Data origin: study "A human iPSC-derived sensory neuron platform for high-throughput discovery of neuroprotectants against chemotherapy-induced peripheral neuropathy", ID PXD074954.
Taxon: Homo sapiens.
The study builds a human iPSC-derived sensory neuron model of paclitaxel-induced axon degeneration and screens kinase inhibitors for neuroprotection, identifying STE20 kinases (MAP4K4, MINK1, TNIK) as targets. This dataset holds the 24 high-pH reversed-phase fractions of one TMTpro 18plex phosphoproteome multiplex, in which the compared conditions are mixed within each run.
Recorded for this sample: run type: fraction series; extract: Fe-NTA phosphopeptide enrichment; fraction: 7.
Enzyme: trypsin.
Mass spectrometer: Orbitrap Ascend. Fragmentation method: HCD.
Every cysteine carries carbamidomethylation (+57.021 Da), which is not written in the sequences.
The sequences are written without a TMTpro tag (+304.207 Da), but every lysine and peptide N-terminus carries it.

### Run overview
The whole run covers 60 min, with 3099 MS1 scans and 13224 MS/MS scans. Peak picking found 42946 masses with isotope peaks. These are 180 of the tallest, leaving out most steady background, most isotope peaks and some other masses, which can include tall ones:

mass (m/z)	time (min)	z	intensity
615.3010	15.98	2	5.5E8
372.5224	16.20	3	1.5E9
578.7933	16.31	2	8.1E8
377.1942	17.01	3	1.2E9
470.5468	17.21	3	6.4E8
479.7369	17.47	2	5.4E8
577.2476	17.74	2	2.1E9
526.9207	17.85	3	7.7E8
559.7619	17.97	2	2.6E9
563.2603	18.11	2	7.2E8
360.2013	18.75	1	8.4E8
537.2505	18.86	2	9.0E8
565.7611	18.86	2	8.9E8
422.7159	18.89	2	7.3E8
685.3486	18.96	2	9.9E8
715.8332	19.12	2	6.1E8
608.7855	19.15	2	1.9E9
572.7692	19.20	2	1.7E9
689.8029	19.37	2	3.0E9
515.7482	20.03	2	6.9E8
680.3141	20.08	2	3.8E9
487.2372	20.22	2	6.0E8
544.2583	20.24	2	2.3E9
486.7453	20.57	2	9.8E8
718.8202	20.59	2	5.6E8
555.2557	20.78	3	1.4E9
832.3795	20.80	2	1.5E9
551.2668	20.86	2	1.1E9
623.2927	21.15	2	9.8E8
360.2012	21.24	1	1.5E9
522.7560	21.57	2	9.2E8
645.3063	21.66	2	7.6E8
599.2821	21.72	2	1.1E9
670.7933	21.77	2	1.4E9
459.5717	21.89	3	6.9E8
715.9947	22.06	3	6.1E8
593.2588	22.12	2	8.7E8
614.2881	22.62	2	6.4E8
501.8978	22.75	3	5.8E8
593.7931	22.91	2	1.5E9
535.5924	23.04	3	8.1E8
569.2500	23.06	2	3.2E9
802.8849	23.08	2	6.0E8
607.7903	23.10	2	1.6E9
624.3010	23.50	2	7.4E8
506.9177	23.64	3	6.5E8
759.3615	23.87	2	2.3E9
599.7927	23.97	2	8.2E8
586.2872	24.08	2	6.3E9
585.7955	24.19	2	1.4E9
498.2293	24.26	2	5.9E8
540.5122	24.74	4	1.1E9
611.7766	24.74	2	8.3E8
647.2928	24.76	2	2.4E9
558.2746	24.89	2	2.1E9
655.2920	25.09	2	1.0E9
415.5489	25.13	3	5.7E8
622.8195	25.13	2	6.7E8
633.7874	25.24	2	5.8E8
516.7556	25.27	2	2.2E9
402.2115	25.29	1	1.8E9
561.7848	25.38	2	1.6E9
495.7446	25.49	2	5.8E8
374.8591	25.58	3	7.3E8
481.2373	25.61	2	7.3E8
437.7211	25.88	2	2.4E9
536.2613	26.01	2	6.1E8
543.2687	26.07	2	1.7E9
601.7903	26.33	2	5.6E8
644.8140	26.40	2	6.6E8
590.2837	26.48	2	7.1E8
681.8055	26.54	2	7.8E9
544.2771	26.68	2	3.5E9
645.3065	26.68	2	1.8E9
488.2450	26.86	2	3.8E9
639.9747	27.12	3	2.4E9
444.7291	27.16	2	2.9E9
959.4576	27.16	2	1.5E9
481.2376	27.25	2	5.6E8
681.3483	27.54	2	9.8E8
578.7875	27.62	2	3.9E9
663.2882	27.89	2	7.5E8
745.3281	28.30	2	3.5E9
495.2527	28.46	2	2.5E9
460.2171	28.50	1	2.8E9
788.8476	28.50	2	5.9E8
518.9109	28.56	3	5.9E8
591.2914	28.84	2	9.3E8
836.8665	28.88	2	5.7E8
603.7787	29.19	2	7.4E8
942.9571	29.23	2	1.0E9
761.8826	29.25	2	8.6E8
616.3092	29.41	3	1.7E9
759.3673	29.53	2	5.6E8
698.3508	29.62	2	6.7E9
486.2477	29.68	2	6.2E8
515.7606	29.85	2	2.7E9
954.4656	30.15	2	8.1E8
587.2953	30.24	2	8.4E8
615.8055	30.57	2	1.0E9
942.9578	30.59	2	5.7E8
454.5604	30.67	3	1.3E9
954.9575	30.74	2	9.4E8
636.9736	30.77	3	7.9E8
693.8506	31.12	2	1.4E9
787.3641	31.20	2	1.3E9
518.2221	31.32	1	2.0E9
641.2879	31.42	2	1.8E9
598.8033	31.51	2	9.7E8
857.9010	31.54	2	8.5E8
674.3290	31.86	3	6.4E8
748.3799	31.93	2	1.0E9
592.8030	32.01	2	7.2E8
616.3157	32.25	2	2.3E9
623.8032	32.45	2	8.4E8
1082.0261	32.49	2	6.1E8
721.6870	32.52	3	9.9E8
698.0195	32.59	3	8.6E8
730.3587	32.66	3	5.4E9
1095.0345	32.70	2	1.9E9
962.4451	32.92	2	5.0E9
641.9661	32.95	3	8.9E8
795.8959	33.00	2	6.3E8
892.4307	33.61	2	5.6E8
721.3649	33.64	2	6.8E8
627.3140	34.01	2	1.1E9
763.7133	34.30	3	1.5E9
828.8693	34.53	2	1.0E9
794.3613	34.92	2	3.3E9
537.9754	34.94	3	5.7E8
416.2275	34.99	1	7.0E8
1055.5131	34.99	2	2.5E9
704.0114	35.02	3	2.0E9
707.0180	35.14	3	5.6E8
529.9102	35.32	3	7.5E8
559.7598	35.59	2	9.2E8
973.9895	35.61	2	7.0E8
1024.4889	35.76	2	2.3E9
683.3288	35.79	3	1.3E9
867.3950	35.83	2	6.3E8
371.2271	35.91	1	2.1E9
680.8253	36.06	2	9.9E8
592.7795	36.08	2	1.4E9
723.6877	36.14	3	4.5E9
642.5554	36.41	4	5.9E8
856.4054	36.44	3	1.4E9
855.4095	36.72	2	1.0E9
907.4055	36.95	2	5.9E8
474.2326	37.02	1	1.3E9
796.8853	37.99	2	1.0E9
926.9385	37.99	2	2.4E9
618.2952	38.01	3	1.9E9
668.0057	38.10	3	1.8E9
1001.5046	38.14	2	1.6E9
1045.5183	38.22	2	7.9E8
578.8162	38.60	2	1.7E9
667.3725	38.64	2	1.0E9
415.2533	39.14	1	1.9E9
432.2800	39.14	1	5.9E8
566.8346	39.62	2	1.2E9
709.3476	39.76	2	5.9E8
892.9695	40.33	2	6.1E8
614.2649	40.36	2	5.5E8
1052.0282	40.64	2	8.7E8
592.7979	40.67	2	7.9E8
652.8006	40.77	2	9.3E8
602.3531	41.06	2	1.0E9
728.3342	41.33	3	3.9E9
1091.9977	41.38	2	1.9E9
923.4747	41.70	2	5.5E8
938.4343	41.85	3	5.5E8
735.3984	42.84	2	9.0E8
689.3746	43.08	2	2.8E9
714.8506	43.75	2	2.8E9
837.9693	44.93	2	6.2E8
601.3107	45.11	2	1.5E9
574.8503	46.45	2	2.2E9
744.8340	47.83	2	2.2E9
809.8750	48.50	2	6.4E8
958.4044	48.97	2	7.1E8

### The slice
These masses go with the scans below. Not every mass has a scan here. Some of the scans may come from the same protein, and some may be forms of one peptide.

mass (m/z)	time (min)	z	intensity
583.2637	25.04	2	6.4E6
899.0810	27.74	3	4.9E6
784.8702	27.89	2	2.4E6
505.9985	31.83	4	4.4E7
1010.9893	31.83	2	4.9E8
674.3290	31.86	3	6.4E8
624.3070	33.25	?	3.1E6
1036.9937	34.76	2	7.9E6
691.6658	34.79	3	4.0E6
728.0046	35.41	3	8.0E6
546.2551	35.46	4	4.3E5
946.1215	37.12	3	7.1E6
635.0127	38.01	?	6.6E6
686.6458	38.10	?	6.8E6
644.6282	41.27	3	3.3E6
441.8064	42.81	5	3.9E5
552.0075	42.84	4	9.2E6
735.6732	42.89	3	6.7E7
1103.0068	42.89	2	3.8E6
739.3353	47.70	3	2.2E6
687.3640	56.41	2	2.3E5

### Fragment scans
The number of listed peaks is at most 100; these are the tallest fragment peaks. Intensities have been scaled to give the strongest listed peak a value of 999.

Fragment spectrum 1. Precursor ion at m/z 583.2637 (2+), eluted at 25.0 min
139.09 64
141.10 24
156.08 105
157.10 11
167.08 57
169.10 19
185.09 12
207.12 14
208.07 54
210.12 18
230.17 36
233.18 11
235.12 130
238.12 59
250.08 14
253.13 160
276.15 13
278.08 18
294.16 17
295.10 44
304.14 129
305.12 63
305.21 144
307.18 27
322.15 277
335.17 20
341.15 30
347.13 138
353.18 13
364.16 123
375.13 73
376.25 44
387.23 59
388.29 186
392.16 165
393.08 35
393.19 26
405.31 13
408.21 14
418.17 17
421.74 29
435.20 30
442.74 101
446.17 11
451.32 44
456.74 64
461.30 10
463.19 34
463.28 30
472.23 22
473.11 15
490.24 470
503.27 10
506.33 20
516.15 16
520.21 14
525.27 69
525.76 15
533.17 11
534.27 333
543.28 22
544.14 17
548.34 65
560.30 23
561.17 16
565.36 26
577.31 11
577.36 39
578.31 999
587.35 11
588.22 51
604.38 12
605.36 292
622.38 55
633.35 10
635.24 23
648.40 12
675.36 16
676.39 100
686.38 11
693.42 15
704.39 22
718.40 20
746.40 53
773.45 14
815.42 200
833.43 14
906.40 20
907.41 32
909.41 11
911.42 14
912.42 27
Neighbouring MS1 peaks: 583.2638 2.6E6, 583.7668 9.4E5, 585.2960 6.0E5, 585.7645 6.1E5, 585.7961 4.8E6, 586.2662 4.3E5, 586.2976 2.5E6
Suggested sequence: ASDPAS[Phospho]PH - 0.99
From: Supervillin (SVIL, O95425)
Peak annotations: 578.31 is b3 | 490.24 is y5-H3PO4 | 534.27 is precursor-H3PO4²⁺ | 322.15 is y3-H3PO4 | 815.42 is b6-H3PO4 | 253.13 is y2 | 305.21 is whole tag | 235.12 is y2-H2O | 156.08 is y1 | 746.40 is b5 | 588.22 is y5 | 376.25 is b1 | 463.28 is b2 | 393.19 is y4-H3PO4 | 141.10 is int. PA-CO | 560.30 is b3-H2O | 718.40 is a5 | 169.10 is int. PA | 675.36 is b4

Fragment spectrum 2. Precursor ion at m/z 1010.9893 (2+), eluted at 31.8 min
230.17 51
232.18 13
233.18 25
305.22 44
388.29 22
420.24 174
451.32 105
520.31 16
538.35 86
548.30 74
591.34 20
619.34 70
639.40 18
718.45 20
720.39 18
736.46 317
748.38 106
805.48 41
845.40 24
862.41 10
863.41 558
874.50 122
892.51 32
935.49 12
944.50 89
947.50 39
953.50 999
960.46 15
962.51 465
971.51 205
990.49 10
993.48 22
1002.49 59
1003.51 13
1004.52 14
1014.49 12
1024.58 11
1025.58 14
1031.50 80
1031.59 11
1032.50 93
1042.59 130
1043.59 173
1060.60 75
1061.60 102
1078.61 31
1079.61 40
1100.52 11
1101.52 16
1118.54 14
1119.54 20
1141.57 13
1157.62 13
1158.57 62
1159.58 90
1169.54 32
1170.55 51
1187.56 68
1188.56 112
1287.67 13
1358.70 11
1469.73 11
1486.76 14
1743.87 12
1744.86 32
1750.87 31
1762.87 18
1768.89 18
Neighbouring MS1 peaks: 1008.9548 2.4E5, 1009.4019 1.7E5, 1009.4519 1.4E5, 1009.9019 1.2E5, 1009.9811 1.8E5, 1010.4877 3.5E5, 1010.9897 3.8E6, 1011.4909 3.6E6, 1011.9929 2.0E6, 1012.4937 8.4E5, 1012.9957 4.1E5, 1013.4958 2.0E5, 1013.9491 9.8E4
Suggested sequence: DQAEDPASS[Phospho]PTSK - 0.99
From: Transmembrane protein 132E (TMEM132E, Q6IEE7)
Peak annotations: 863.41 is b5 | 736.46 is y4 | 420.24 is b1 | 748.38 is b4 | 451.32 is y1 | 1032.50 is b7 M+1 | 538.35 is y2 | 1031.50 is b7 | 1060.60 is y8-H3PO4 | 548.30 is b2 | 619.34 is b3 | 1187.56 is b9-H3PO4 | 1158.57 is y8 | 305.22 is whole tag | 805.48 is y5-H3PO4 | 892.51 is y6-H3PO4 | 845.40 is b5-H2O | 591.34 is a3 | 718.45 is y4-H2O | 639.40 is y3 | 720.39 is a4 | 520.31 is a2 | 960.46 is b6 | 1118.54 is b8 | 1100.52 is b8-H2O | 990.49 is y6

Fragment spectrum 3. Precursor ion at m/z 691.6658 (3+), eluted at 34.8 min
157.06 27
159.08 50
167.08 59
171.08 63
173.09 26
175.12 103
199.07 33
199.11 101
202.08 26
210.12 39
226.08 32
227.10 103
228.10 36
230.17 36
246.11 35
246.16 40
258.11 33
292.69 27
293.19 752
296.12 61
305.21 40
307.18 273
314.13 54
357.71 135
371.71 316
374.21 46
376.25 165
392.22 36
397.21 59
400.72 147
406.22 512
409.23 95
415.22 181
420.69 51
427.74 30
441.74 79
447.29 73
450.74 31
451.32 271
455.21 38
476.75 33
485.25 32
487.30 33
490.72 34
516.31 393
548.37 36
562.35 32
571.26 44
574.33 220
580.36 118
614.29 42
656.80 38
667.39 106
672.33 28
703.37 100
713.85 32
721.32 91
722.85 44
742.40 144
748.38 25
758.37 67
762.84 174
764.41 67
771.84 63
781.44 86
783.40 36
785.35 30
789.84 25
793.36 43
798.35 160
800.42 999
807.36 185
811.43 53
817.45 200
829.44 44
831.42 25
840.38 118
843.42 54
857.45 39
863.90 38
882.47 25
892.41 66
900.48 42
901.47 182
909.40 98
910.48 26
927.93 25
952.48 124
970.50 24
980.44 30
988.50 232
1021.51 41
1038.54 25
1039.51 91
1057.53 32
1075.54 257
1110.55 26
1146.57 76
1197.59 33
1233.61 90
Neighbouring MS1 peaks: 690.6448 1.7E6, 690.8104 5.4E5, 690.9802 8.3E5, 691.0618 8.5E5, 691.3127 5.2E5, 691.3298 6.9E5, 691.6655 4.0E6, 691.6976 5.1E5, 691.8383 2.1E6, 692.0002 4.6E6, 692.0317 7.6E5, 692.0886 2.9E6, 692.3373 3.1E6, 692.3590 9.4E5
Suggested sequence: AAS[Phospho]PESASSTPESLQAR - 0.99
From: Centromere protein T (CENPT, Q96BT3)
Peak annotations: 800.42 is y7 | 516.31 is b3-H3PO4 | 1075.54 is y10 | 988.50 is y9 | 574.33 is y5 | 901.47 is y8 | 376.25 is b1 | 400.72 is y7²⁺ | 742.40 is b5-H3PO4 | 840.38 is b5 | 175.12 is y1 | 703.37 is y6 | 909.40 is b6-H2O | 1233.61 is y12 | 1146.57 is y11 | 447.29 is b2 | 296.12 is int. PES-H2O | 314.13 is int. PES | 374.21 is y3 | 829.44 is b6-H3PO4 | 614.29 is b3 | 900.48 is b7-H3PO4 | 305.21 is whole tag | 246.16 is y2 | 783.40 is y7-NH3 | 228.10 is int. SAS-H2O | 246.11 is int. SAS | 487.30 is y4 | 1057.53 is y10-H2O | 980.44 is b7-H2O | 970.50 is y9-H2O

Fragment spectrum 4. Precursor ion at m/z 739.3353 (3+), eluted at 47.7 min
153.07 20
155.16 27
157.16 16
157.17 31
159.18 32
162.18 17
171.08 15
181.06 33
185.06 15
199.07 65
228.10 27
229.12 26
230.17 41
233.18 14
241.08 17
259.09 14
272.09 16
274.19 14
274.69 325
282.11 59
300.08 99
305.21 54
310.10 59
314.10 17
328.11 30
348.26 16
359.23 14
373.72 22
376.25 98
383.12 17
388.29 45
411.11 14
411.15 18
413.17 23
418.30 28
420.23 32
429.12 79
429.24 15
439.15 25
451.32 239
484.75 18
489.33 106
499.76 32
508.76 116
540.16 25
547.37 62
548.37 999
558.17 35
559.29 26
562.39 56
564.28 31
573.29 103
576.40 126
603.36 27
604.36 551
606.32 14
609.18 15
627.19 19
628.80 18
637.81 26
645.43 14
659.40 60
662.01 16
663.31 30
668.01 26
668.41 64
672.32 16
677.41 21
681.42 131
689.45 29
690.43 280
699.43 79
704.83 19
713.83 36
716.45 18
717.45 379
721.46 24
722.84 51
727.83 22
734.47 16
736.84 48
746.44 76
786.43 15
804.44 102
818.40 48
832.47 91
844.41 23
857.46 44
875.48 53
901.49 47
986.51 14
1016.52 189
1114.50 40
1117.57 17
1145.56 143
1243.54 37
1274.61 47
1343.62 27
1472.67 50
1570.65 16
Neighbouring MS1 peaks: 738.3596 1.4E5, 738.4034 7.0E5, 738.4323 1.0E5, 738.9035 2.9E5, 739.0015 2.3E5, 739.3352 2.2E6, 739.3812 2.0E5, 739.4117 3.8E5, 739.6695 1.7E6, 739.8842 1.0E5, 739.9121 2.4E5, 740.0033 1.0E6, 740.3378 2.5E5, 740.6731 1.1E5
Suggested sequence: ALDIDS[Phospho]DEES[Phospho]EPK - 0.99
From: Rho guanine nucleotide exchange factor 26 (ARHGEF26, Q96DR7)
Peak annotations: 548.37 is y2 | 604.36 is b3 | 717.45 is b4 | 274.69 is y2²⁺ | 451.32 is y1 | 1016.52 is b7-H3PO4 | 1145.56 is b8-H3PO4 | 489.33 is b2 | 376.25 is b1 | 832.47 is b5 | 699.43 is b4-H2O | 746.44 is y4-H3PO4 | 659.40 is y3-H2O | 305.21 is whole tag | 875.48 is y5-H3PO4 | 1274.61 is b9-H3PO4 | 901.49 is b6-H3PO4 | 1114.50 is b7 | 1243.54 is b8 | 689.45 is a4 | 229.12 is int. LD | 844.41 is y4 | 373.72 is y4-H3PO4²⁺ | 677.41 is y3 | 241.08 is int. EE-H2O | 1570.65 is b11-H3PO4 | 348.26 is a1 | 259.09 is int. EE

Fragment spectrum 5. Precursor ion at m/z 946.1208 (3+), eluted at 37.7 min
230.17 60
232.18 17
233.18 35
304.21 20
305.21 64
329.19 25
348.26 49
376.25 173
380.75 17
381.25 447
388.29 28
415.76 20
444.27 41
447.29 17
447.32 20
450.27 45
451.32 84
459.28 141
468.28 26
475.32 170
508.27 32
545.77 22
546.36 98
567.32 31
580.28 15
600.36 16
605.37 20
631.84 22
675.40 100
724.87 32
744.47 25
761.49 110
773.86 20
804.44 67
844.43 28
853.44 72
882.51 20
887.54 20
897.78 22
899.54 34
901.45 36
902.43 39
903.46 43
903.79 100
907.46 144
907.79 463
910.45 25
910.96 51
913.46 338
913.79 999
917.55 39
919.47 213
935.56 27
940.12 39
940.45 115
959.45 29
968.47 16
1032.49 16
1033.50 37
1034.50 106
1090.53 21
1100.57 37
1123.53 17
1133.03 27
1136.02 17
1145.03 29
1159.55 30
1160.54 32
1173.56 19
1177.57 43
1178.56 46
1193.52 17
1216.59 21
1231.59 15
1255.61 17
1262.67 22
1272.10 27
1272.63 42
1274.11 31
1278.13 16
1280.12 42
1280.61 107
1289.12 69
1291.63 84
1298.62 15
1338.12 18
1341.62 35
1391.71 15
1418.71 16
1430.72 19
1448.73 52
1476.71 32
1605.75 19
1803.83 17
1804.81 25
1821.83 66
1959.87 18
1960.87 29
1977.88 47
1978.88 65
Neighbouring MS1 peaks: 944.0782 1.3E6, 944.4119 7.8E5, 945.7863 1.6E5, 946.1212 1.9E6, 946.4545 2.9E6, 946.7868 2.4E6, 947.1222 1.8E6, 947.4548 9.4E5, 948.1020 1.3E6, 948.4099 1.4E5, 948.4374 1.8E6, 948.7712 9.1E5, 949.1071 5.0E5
Suggested sequence: AVAEEDNGSIGEETDSS[Phospho]PGRK - 0.98
From: Stromal interaction molecule 1 (STIM1, Q13586)
Peak annotations: 913.79 is precursor-H3PO4³⁺ M+1 | 381.25 is y4²⁺ | 913.46 is precursor-H3PO4³⁺ | 919.47 is b6 | 376.25 is b1 | 475.32 is b2 | 459.28 is y6-H3PO4²⁺ | 940.45 is precursor-NH3³⁺ | 761.49 is y4 | 675.40 is b4 | 546.36 is b3 | 451.32 is y1 | 853.44 is y14-H3PO4²⁺ | 804.44 is b5 | 1821.83 is b15 | 1978.88 is b17-H3PO4 M+1 | 305.21 is whole tag | 1448.73 is y11-H3PO4 | 910.96 is y15-H3PO4²⁺ M+1 | 348.26 is a1 | 1977.88 is b17-H3PO4 | 1177.57 is b9 | 1272.63 is b10-H2O | 902.43 is y14²⁺ | 917.55 is y6-H3PO4 | 940.12 is precursor-H2O³⁺ | 1033.50 is b7 | 901.45 is b6-H2O | 508.27 is y6²⁺ | 724.87 is y11-H3PO4²⁺ | 1476.71 is b12 | 1160.54 is b9-NH3 | 567.32 is y8-H3PO4²⁺ | 1159.55 is b9-H2O | 959.45 is y15²⁺ | 910.45 is y15-H3PO4²⁺ | 744.47 is y4-NH3 | 1804.81 is b15-NH3 | 1262.67 is y9-H3PO4 | 631.84 is y9-H3PO4²⁺ | 1090.53 is b8 | 773.86 is y11²⁺ | 415.76 is y5-H3PO4²⁺ | 447.32 is a2 | 304.21 is y2²⁺ | 1605.75 is b13 | 1803.83 is y14 | 1193.52 is b20²⁺ | 1032.49 is y17-H3PO4²⁺ | 1391.71 is y10-H3PO4 | 1231.59 is y8

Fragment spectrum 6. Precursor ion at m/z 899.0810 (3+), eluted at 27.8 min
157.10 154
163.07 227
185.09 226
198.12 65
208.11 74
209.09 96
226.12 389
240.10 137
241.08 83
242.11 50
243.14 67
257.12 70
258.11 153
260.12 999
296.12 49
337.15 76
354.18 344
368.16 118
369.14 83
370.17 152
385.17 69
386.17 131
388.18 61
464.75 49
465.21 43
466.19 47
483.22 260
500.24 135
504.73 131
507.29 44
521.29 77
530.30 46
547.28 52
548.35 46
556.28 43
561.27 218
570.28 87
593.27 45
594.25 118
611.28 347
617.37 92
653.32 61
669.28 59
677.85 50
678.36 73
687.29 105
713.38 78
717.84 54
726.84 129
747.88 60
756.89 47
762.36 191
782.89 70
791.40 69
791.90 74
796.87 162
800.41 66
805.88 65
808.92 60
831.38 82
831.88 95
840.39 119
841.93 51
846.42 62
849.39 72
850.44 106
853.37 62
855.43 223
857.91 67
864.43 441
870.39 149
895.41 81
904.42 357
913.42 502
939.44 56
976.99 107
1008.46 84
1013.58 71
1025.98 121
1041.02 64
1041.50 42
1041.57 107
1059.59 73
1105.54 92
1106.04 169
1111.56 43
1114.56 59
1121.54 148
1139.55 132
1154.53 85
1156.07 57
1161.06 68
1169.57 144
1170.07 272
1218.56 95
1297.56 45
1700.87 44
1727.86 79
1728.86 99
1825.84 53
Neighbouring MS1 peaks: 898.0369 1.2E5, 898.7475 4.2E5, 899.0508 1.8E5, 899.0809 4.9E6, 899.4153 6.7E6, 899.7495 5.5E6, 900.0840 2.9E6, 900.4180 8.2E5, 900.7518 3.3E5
Suggested sequence: SRS[Phospho]SHSLPSEASSQPQQEQPSG - 0.70; alternatively SRSS[Phospho]HSLPSEASSQPQQEQPSG - 0.20; alternatively S[Phospho]RSSHSLPSEASSQPQQEQPSG - 0.05
The peaks do not settle the modification site.
From: Isoform 2 of Synaptojanin-1 (SYNJ1, O43426-2)
Peak annotations, taking the likeliest candidate: 260.12 is y3 | 913.42 is b14²⁺ | 864.43 is b14-H3PO4²⁺ | 226.12 is int. QP | 904.42 is b14-H2O²⁺ | 611.28 is int. PQQEQ | 354.18 is int. QPQ | 1170.07 is b19-H3PO4²⁺ M+1 | 483.22 is int. PQQE | 163.07 is y2 | 185.09 is int. PS | 561.27 is b7-H2O²⁺ | 762.36 is b11²⁺ | 1106.04 is b18-H3PO4²⁺ M+1 | 796.87 is b12-H2O²⁺ | 157.10 is int. PS-CO | 258.11 is int. QE | 370.17 is y4-H2O | 870.39 is y8 | 1121.54 is b7-H2O | 1169.57 is b19-H3PO4²⁺ | 240.10 is int. QE-H2O | 1139.55 is b7 | 386.17 is int. QQE | 504.73 is b6-H2O²⁺ | 726.84 is b10²⁺ | 1025.98 is b16²⁺ | 840.39 is b13-H2O²⁺ | 368.16 is int. QQE-H2O | 976.99 is b16-H3PO4²⁺ | 1041.57 is b7-H3PO4 | 1728.86 is b14-H3PO4 M+1 | 1218.56 is b19²⁺ | 1105.54 is b18-H3PO4²⁺ | 617.37 is b3-H3PO4 | 570.28 is b7²⁺ | 1154.53 is b18²⁺ | 1008.46 is b6-H2O | 1727.86 is b14-H3PO4 | 713.38 is b11-H3PO4²⁺ | 521.29 is b7-H3PO4²⁺ | 678.36 is b10-H3PO4²⁺ M+1 | 849.39 is b13²⁺ | 257.12 is int. QQ | 385.17 is int. PSEA | 198.12 is int. QP-CO | 805.88 is b12²⁺ | 1041.02 is b17-H3PO4²⁺ | 853.37 is y8-NH3 | 653.32 is b9-H2O²⁺ | 388.18 is y4 | 939.44 is b5 | 717.84 is b10-H2O²⁺ | 1825.84 is b14 | 677.85 is b10-H3PO4²⁺ | 242.11 is y3-H2O | 464.75 is b6-H3PO4²⁺ | 756.89 is b12-H3PO4²⁺ | 548.35 is b2 | 1111.56 is a7

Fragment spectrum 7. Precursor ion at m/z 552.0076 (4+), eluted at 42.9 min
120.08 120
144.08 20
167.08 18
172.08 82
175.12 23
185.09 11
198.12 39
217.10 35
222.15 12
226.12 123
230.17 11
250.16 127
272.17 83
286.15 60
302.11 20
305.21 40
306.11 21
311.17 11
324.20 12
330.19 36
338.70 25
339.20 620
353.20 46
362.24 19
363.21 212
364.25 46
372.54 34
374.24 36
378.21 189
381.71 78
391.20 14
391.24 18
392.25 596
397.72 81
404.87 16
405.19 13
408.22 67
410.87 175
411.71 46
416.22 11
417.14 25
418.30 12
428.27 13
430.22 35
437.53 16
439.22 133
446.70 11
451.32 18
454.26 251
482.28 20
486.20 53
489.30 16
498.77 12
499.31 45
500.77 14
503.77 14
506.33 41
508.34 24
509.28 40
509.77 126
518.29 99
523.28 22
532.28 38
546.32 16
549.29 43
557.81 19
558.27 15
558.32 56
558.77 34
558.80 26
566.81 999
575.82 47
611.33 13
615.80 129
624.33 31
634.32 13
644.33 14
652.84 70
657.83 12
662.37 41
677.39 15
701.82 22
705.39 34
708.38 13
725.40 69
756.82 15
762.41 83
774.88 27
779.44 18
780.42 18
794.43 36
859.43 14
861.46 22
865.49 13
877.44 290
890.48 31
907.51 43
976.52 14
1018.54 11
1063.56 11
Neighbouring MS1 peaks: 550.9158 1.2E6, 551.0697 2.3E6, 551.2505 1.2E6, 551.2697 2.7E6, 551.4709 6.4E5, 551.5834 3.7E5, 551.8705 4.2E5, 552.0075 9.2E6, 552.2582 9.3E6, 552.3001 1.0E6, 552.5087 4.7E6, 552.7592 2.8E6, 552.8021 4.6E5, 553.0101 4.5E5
Suggested sequence: SPS[Phospho]FGDPQLS[Phospho]PEARPR - 0.95
From: a variant or close relative of Supervillin (SVIL, O95425)
Peak annotations: 566.81 is y10-H3PO4²⁺ | 339.20 is int. PQL | 392.25 is b1 | 877.44 is b6-H3PO4 | 454.26 is y8-H3PO4²⁺ | 363.21 is y6²⁺ | 410.87 is y10³⁺ | 615.80 is y10²⁺ | 250.16 is y4²⁺ | 226.12 is int. PQ | 120.08 is imm F | 518.29 is y9-H3PO4²⁺ | 762.41 is b5-H3PO4 | 272.17 is y2 | 397.72 is y7-H3PO4²⁺ | 652.84 is y12-H3PO4²⁺ | 725.40 is y6 | 558.32 is b3-H3PO4 | 364.25 is a1 | 499.31 is y4 | 907.51 is y8-H3PO4 | 305.21 is whole tag | 198.12 is int. PQ-CO | 794.43 is y7-H3PO4 | 558.77 is y9-NH3²⁺ | 705.39 is b4-H3PO4 | 624.33 is y11-H3PO4²⁺ | 175.12 is y1 | 701.82 is y12²⁺ | 482.28 is y4-NH3 | 489.30 is b2 | 558.27 is y9-H2O²⁺ | 611.33 is y5-NH3 | 708.38 is y6-NH3 | 428.27 is y3 | 446.70 is y7²⁺

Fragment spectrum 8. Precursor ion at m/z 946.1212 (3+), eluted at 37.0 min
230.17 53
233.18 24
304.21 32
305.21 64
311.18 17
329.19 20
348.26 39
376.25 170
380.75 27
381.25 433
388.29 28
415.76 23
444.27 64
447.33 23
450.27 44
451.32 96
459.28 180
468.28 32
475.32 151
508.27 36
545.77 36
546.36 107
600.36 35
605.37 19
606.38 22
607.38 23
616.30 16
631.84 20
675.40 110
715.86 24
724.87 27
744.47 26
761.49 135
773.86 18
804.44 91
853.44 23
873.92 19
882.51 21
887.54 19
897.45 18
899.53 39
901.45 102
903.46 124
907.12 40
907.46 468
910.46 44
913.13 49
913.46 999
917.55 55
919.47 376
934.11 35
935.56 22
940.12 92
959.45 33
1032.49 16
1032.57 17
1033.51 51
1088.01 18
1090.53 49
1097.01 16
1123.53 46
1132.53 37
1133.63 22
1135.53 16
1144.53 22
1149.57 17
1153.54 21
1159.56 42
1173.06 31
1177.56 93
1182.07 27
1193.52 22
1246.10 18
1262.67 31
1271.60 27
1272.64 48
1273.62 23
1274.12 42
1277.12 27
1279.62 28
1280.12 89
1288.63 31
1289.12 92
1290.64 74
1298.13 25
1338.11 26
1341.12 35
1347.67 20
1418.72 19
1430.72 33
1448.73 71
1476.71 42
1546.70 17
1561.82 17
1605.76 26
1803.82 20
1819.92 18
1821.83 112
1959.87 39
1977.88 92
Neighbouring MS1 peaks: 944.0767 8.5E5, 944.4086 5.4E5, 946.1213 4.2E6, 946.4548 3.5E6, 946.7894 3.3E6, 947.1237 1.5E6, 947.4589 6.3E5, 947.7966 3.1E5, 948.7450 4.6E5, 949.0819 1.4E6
The same precursor as scan 5. The peaks in common include that scan's b20²⁺, y1, y2²⁺, y4, y4²⁺, y6²⁺, y11²⁺ and y15²⁺.
Suggested sequence: AVAEEDNGSIGEETDSS[Phospho]PGRK - 0.98
From: Stromal interaction molecule 1 (STIM1, Q13586)
Peak annotations: 913.46 is precursor-H3PO4³⁺ | 381.25 is y4²⁺ | 919.47 is b6 | 459.28 is y6-H3PO4²⁺ | 376.25 is b1 | 475.32 is b2 | 761.49 is y4 | 1821.83 is b15 | 675.40 is b4 | 546.36 is b3 | 901.45 is b6-H2O | 451.32 is y1 | 1177.56 is b9 | 940.12 is precursor-H2O³⁺ | 1977.88 is b17-H3PO4 | 804.44 is b5 | 1290.64 is b10 | 1448.73 is y11-H3PO4 | 305.21 is whole tag | 917.55 is y6-H3PO4 | 1033.51 is b7 | 1090.53 is b8 | 1272.64 is b10-H2O | 910.46 is y15-H3PO4²⁺ | 1476.71 is b12 | 1159.56 is b9-H2O | 348.26 is a1 | 1132.53 is y19-H3PO4²⁺ | 508.27 is y6²⁺ | 959.45 is y15²⁺ | 304.21 is y2²⁺ | 1262.67 is y9-H3PO4 | 724.87 is y11-H3PO4²⁺ | 1182.07 is y20-H3PO4²⁺ | 744.47 is y4-NH3 | 1605.76 is b13 | 1273.62 is b10-NH3 | 447.33 is a2 | 415.76 is y5-H3PO4²⁺ | 853.44 is y14-H3PO4²⁺ | 1144.53 is b20-H3PO4²⁺ | 1193.52 is b20²⁺ | 1133.63 is y8-H3PO4 | 631.84 is y9-H3PO4²⁺ | 1347.67 is b11 | 873.92 is y13²⁺ | 773.86 is y11²⁺ | 1819.92 is y15-H3PO4 | 1149.57 is a9 | 1546.70 is y11 | 1561.82 is y12-H3PO4 | 1032.57 is y7-H3PO4 | 311.18 is int. PGR | 1097.01 is y18-H3PO4²⁺ | 616.30 is y8²⁺ | 1032.49 is y17-H3PO4²⁺

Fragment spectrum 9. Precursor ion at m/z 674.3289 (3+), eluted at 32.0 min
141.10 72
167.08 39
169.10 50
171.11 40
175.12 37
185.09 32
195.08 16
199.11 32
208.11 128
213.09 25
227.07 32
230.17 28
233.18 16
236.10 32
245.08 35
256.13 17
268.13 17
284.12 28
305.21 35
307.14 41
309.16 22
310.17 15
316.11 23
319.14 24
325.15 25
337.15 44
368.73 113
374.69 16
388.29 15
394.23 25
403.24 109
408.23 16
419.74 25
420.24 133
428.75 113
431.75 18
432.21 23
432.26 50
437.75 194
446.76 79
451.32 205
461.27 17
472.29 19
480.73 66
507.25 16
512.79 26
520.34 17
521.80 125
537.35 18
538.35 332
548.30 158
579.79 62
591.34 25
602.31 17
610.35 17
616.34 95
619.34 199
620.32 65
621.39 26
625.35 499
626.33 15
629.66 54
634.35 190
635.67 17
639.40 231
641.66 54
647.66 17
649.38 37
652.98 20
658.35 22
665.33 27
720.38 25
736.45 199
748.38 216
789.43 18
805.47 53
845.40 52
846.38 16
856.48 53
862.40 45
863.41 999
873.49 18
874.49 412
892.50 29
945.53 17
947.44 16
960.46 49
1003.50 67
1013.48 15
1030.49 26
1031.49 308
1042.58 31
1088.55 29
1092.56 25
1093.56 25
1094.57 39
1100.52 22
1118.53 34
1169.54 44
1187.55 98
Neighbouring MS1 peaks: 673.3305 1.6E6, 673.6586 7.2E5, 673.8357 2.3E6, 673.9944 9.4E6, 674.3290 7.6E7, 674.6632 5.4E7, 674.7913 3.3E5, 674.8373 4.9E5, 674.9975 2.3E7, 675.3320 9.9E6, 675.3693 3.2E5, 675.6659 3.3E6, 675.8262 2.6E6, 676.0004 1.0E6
Same neutral mass as scan 2, in a different charge state and at about the same time. Recurring here: that scan's b5, b6, b7, b8, y1, y2, y3 and y4.
Suggested sequence: DQAEDPASS[Phospho]PTSK - 0.99
From: Transmembrane protein 132E (TMEM132E, Q6IEE7)
Peak annotations: 863.41 is b5 | 538.35 is y2 | 1031.49 is b7 | 639.40 is y3 | 748.38 is b4 | 451.32 is y1 | 619.34 is b3 | 736.45 is y4 | 548.30 is b2 | 420.24 is b1 | 368.73 is y4²⁺ | 403.24 is y5-H3PO4²⁺ | 1187.55 is b9-H3PO4 | 446.76 is y6-H3PO4²⁺ | 141.10 is int. PA-CO | 1003.50 is a7 | 579.79 is y8²⁺ | 805.47 is y5-H3PO4 | 845.40 is b5-H2O | 169.10 is int. PA | 960.46 is b6 | 171.11 is int. PT-CO | 245.08 is int. ED | 305.21 is whole tag | 1118.53 is b8 | 227.07 is int. ED-H2O | 185.09 is int. DP-CO | 199.11 is int. PT | 892.50 is y6-H3PO4 | 284.12 is int. DPA | 621.39 is y3-H2O | 591.34 is a3 | 720.38 is a4 | 213.09 is int. DP | 316.11 is int. AED | 1100.52 is b8-H2O | 520.34 is y2-H2O | 256.13 is int. PAS | 602.31 is b3-NH3 | 846.38 is b5-NH3 | 1013.48 is b7-H2O

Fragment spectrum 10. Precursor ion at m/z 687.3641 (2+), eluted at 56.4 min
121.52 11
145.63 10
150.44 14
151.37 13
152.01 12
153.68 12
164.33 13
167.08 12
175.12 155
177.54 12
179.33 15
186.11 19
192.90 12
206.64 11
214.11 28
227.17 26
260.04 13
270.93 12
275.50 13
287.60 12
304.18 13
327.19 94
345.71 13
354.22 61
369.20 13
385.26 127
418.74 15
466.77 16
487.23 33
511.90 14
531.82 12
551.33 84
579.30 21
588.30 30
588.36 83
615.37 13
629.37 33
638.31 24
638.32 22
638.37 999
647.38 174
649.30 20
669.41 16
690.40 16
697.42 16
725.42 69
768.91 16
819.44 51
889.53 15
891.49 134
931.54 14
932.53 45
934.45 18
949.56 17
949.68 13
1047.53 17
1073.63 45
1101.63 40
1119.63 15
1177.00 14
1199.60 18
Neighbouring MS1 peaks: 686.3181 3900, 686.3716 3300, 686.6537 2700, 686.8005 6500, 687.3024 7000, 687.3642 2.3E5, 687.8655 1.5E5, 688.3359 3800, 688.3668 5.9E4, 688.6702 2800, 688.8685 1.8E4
Suggested sequence: unknown

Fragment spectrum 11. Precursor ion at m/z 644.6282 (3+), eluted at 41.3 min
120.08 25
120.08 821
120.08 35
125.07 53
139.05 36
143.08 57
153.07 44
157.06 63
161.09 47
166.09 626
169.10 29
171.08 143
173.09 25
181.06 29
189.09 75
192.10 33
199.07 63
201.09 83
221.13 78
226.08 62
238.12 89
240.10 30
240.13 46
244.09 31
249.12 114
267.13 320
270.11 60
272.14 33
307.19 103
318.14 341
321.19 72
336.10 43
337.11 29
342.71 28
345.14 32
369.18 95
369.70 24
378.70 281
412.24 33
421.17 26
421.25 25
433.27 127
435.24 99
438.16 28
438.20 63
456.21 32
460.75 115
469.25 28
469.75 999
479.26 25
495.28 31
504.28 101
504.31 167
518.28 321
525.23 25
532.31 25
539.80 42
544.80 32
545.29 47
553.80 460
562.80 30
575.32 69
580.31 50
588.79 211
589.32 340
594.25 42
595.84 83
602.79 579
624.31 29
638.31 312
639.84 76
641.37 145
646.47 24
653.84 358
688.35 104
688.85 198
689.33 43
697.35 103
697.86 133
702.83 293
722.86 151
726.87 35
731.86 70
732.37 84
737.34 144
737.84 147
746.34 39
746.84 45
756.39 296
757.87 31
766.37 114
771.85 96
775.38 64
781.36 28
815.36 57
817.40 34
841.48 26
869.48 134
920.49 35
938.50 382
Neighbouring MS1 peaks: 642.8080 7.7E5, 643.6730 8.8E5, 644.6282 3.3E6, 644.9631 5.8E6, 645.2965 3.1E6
Suggested sequence: QAHDLS[Phospho]PAAESSSTF - 0.99
From: Supervillin (SVIL, O95425)
Peak annotations: 469.75 is b6-H3PO4²⁺ | 120.08 is imm F | 166.09 is y1 | 602.79 is b8²⁺ | 553.80 is b8-H3PO4²⁺ | 938.50 is b6-H3PO4 | 653.84 is b10-H3PO4²⁺ | 589.32 is b9-H3PO4²⁺ | 518.28 is b7-H3PO4²⁺ | 267.13 is y2 | 638.31 is b9²⁺ | 756.39 is b4 | 702.83 is b10²⁺ | 378.70 is b4²⁺ | 504.31 is b2 | 737.84 is b11-NH3²⁺ | 641.37 is b3 | 737.34 is b11-H2O²⁺ | 171.08 is int. ST-H2O | 869.48 is b5 | 697.86 is b11-H3PO4²⁺ M+1 | 433.27 is b1 | 249.12 is y2-H2O | 697.35 is b11-H3PO4²⁺ | 435.24 is b5²⁺ | 369.18 is int. PAAE | 201.09 is int. AE | 189.09 is int. ST | 321.19 is b3²⁺ | 143.08 is int. AA | 161.09 is int. ST-CO | 240.13 is int. PAA | 746.84 is b11²⁺ M+1 | 336.10 is int. S[Phospho]PA | 746.34 is b11²⁺ | 456.21 is int. PAAES | 169.10 is int. PA | 841.48 is a5 | 173.09 is int. AE-CO | 369.70 is b4-H2O²⁺

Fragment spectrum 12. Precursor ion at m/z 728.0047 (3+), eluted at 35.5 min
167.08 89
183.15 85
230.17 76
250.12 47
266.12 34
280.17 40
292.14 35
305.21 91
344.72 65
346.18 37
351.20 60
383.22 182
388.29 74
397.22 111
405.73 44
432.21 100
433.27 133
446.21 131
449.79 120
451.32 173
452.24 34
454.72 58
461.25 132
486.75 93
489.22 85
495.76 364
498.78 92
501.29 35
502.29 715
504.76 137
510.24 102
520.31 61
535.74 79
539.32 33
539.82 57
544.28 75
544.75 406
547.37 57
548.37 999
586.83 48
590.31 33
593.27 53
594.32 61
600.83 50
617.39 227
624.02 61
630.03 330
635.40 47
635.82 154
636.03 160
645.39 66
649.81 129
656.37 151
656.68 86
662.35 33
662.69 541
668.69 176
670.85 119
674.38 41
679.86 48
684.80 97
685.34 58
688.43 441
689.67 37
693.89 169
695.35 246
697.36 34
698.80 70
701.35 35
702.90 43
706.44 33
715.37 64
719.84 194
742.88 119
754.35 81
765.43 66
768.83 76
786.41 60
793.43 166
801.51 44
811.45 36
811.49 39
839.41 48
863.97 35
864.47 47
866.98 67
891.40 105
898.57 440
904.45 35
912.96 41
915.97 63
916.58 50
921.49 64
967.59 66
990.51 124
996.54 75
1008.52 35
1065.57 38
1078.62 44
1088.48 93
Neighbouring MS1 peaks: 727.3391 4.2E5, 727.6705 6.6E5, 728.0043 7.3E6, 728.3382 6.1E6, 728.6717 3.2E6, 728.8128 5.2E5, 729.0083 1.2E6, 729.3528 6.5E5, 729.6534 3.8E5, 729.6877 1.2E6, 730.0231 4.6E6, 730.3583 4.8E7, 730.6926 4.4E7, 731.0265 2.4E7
Suggested sequence: QS[Phospho]PGHQS[Phospho]PLAS[Phospho]PK - 0.98
From: Zinc finger protein 687 (ZNF687, Q8N1G0)
Peak annotations: 548.37 is y2 | 502.29 is b2-H3PO4 | 688.43 is y4-H3PO4 | 898.57 is y6-H3PO4 | 544.75 is b7-H3PO4²⁺ | 695.35 is precursor-H3PO4³⁺ | 617.39 is y3-H3PO4 | 451.32 is y1 | 793.43 is b5-H3PO4 | 656.37 is b4-H3PO4 | 433.27 is b1 | 461.25 is b6-H3PO4²⁺ | 446.21 is b5²⁺ | 649.81 is b9-H3PO4²⁺ | 449.79 is y6-H3PO4²⁺ | 742.88 is y11-H3PO4²⁺ | 397.22 is b5-H3PO4²⁺ | 891.40 is b5 | 510.24 is b6²⁺ | 1088.48 is b7-H3PO4 | 498.78 is y6²⁺ | 305.21 is whole tag | 754.35 is b4 | 768.83 is b11-H3PO4²⁺ | 996.54 is y6 | 698.80 is b9²⁺ | 344.72 is y4-H3PO4²⁺ | 715.37 is y3 | 921.49 is b6-H3PO4 | 786.41 is y4 | 685.34 is b10-H3PO4²⁺ | 593.27 is b8-H3PO4²⁺ | 801.51 is y5-H3PO4 | 1065.57 is y7-H3PO4 | 292.14 is int. PGH | 266.12 is int. HQ | 697.36 is y3-H2O

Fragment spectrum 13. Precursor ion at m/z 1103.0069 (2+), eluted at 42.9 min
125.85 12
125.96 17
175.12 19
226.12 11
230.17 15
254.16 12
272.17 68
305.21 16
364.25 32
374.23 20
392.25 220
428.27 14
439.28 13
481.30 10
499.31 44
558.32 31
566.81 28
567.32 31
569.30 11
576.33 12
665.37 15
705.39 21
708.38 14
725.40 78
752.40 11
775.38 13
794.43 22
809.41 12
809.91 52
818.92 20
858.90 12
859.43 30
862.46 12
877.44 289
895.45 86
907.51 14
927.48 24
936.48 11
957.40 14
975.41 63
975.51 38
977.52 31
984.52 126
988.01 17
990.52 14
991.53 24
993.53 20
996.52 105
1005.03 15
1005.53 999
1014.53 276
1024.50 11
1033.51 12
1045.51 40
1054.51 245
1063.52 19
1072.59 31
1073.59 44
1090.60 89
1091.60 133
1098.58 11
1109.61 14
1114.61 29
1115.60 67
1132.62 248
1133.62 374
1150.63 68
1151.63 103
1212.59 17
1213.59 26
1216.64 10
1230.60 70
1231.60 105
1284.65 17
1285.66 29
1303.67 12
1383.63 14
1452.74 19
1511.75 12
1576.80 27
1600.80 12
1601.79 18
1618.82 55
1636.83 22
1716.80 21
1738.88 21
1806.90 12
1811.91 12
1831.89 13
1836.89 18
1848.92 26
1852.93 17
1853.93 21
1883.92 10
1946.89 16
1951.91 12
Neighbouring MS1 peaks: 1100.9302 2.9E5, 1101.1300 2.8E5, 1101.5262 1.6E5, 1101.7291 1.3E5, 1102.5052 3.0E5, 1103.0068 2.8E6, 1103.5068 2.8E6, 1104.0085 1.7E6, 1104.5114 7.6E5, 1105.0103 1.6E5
The same neutral mass as scan 7, at another charge and at about the same time. Recurring here: that scan's b1, y1, y2, y3, y4 and y6.
Suggested sequence: SPS[Phospho]FGDPQLS[Phospho]PEARPR - 0.75; alternatively S[Phospho]PSFGDPQLS[Phospho]PEARPR - 0.25
The peaks do not settle the modification site.
From: a variant or close relative of Supervillin (SVIL, O95425)
Peak annotations, taking the likeliest candidate: 877.44 is b6-H3PO4 | 1132.62 is y10-H3PO4 | 392.25 is b1 | 1231.60 is y10 M+1 | 725.40 is y6 | 1230.60 is y10 | 272.17 is y2 | 975.41 is b6 | 499.31 is y4 | 364.25 is a1 | 558.32 is b3-H3PO4 | 567.32 is y10-H3PO4²⁺ M+1 | 566.81 is y10-H3PO4²⁺ | 1213.59 is y10-H2O M+1 | 794.43 is y7-H3PO4 | 705.39 is b4-H3PO4 | 175.12 is y1 | 1212.59 is y10-H2O | 305.21 is whole tag | 957.40 is b6-H2O | 428.27 is y3 | 708.38 is y6-NH3 | 907.51 is y8-H3PO4 | 254.16 is y2-H2O | 481.30 is y4-H2O

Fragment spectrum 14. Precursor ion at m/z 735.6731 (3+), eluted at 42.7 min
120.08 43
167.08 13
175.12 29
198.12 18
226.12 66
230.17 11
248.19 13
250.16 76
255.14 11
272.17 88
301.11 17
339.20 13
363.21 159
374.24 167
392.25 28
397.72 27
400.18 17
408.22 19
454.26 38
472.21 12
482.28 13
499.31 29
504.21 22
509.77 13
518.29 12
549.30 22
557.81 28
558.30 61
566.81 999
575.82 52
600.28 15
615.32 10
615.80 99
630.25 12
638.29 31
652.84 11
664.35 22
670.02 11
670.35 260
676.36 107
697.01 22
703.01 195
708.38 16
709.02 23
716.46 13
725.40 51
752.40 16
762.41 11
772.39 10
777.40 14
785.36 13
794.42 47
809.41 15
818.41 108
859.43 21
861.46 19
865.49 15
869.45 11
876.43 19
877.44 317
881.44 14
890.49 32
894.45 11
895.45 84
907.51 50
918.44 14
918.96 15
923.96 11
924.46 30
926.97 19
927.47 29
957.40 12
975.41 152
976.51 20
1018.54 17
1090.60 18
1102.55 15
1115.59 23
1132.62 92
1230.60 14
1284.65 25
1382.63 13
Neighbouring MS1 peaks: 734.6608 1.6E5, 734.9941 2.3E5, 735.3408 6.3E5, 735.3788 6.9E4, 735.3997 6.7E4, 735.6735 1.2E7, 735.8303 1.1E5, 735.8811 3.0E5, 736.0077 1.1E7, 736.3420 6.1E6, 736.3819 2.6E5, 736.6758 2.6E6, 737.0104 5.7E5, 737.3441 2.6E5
The same neutral mass as scan 7, at another charge and at about the same time. A modification may sit on another residue here, which would move the fragments between the two sites. Shared peaks include that scan's y1, y2, y4, y4²⁺, y6, y6²⁺ and y10²⁺.
Suggested sequence: S[Phospho]PSFGDPQLS[Phospho]PEARPR - 0.99
From: a variant or close relative of Supervillin (SVIL, O95425)
Peak annotations: 566.81 is y10-H3PO4²⁺ | 877.44 is b6-H3PO4 | 703.01 is precursor-H3PO4³⁺ | 363.21 is y6²⁺ | 975.41 is b6 | 818.41 is y15-H3PO4²⁺ | 615.80 is y10²⁺ | 1132.62 is y10-H3PO4 | 272.17 is y2 | 250.16 is y4²⁺ | 226.12 is int. PQ | 725.40 is y6 | 907.51 is y8-H3PO4 | 794.42 is y7-H3PO4 | 120.08 is imm F | 454.26 is y8-H3PO4²⁺ | 638.29 is b3-H2O | 175.12 is y1 | 499.31 is y4 | 397.72 is y7-H3PO4²⁺ | 504.21 is int. PSFGD | 198.12 is int. PQ-CO | 708.38 is y6-NH3 | 1102.55 is b8-H3PO4 | 918.44 is b14-H3PO4²⁺ | 1230.60 is y10 | 482.28 is y4-NH3 | 1382.63 is b10-H3PO4 | 785.36 is b4-H2O | 339.20 is int. PQL | 957.40 is b6-H2O | 518.29 is y9-H3PO4²⁺ | 472.21 is b1 | 652.84 is y12-H3PO4²⁺ | 762.41 is b5-H3PO4 | 255.14 is y2-NH3

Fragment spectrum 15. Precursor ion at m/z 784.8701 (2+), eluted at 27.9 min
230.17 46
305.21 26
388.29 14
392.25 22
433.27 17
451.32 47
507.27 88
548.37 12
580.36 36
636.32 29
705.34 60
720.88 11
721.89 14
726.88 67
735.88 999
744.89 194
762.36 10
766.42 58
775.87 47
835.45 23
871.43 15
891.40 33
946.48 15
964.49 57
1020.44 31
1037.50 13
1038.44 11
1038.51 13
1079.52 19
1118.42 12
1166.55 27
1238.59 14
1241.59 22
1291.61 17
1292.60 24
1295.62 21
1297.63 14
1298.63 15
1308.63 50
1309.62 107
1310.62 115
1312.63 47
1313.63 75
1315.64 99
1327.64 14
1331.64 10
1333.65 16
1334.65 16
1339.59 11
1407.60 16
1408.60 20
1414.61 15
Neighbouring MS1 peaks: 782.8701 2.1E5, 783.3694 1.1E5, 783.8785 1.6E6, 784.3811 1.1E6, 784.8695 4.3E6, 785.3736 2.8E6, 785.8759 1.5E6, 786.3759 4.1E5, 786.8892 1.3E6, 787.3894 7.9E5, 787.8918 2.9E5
Suggested sequence: SDES[Phospho]GEEK - 0.99
From: La-related protein 1 (LARP1, Q6PKG0)
Peak annotations: 735.88 is precursor-H3PO4²⁺ | 507.27 is b2 | 705.34 is b4-H3PO4 | 766.42 is y4 | 964.49 is y6-H3PO4 | 451.32 is y1 | 775.87 is precursor-H2O²⁺ | 580.36 is y2 | 891.40 is b6-H3PO4 | 1020.44 is b7-H3PO4 | 636.32 is b3 | 305.21 is whole tag | 835.45 is y5-H3PO4 | 392.25 is b1 | 1079.52 is y7-H3PO4 | 1118.42 is b7 | 762.36 is b5-H3PO4

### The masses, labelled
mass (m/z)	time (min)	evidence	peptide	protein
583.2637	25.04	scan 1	ASDPAS[Phospho]PH	SVIL
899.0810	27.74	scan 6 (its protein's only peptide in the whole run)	SRS[Phospho]SHSLPSEASSQPQQEQPSG (site uncertain)	SYNJ1 (rests on one peptide)
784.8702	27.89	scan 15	SDES[Phospho]GEEK	LARP1
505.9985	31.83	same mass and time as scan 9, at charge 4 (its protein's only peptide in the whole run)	DQAEDPASS[Phospho]PTSK	TMEM132E (rests on one peptide)
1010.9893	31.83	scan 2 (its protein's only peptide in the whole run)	DQAEDPASS[Phospho]PTSK	TMEM132E (rests on one peptide)
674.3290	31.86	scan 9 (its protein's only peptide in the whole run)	DQAEDPASS[Phospho]PTSK	TMEM132E (rests on one peptide)
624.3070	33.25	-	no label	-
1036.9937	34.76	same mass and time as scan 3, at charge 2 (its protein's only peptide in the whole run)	AAS[Phospho]PESASSTPESLQAR	CENPT (rests on one peptide)
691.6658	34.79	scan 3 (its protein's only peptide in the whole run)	AAS[Phospho]PESASSTPESLQAR	CENPT (rests on one peptide)
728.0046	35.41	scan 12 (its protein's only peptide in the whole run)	QS[Phospho]PGHQS[Phospho]PLAS[Phospho]PK	ZNF687 (rests on one peptide)
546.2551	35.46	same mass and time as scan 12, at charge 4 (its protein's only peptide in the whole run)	QS[Phospho]PGHQS[Phospho]PLAS[Phospho]PK	ZNF687 (rests on one peptide)
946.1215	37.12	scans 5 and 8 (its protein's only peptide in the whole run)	AVAEEDNGSIGEETDSS[Phospho]PGRK	STIM1 (rests on one peptide)
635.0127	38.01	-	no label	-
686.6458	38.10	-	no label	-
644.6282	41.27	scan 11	QAHDLS[Phospho]PAAESSSTF	SVIL
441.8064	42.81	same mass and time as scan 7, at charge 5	SPS[Phospho]FGDPQLS[Phospho]PEARPR	a variant or close relative of SVIL
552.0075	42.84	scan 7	SPS[Phospho]FGDPQLS[Phospho]PEARPR	a variant or close relative of SVIL
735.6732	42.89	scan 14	S[Phospho]PSFGDPQLS[Phospho]PEARPR	a variant or close relative of SVIL
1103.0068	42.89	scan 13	SPS[Phospho]FGDPQLS[Phospho]PEARPR (site uncertain)	a variant or close relative of SVIL
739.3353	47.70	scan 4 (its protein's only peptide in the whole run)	ALDIDS[Phospho]DEES[Phospho]EPK	ARHGEF26 (rests on one peptide)
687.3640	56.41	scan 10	no label	-

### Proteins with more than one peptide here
- Scans 1, 7, 11, 13 and 14: 3 peptides of Supervillin (SVIL, O95425) or of its close relatives.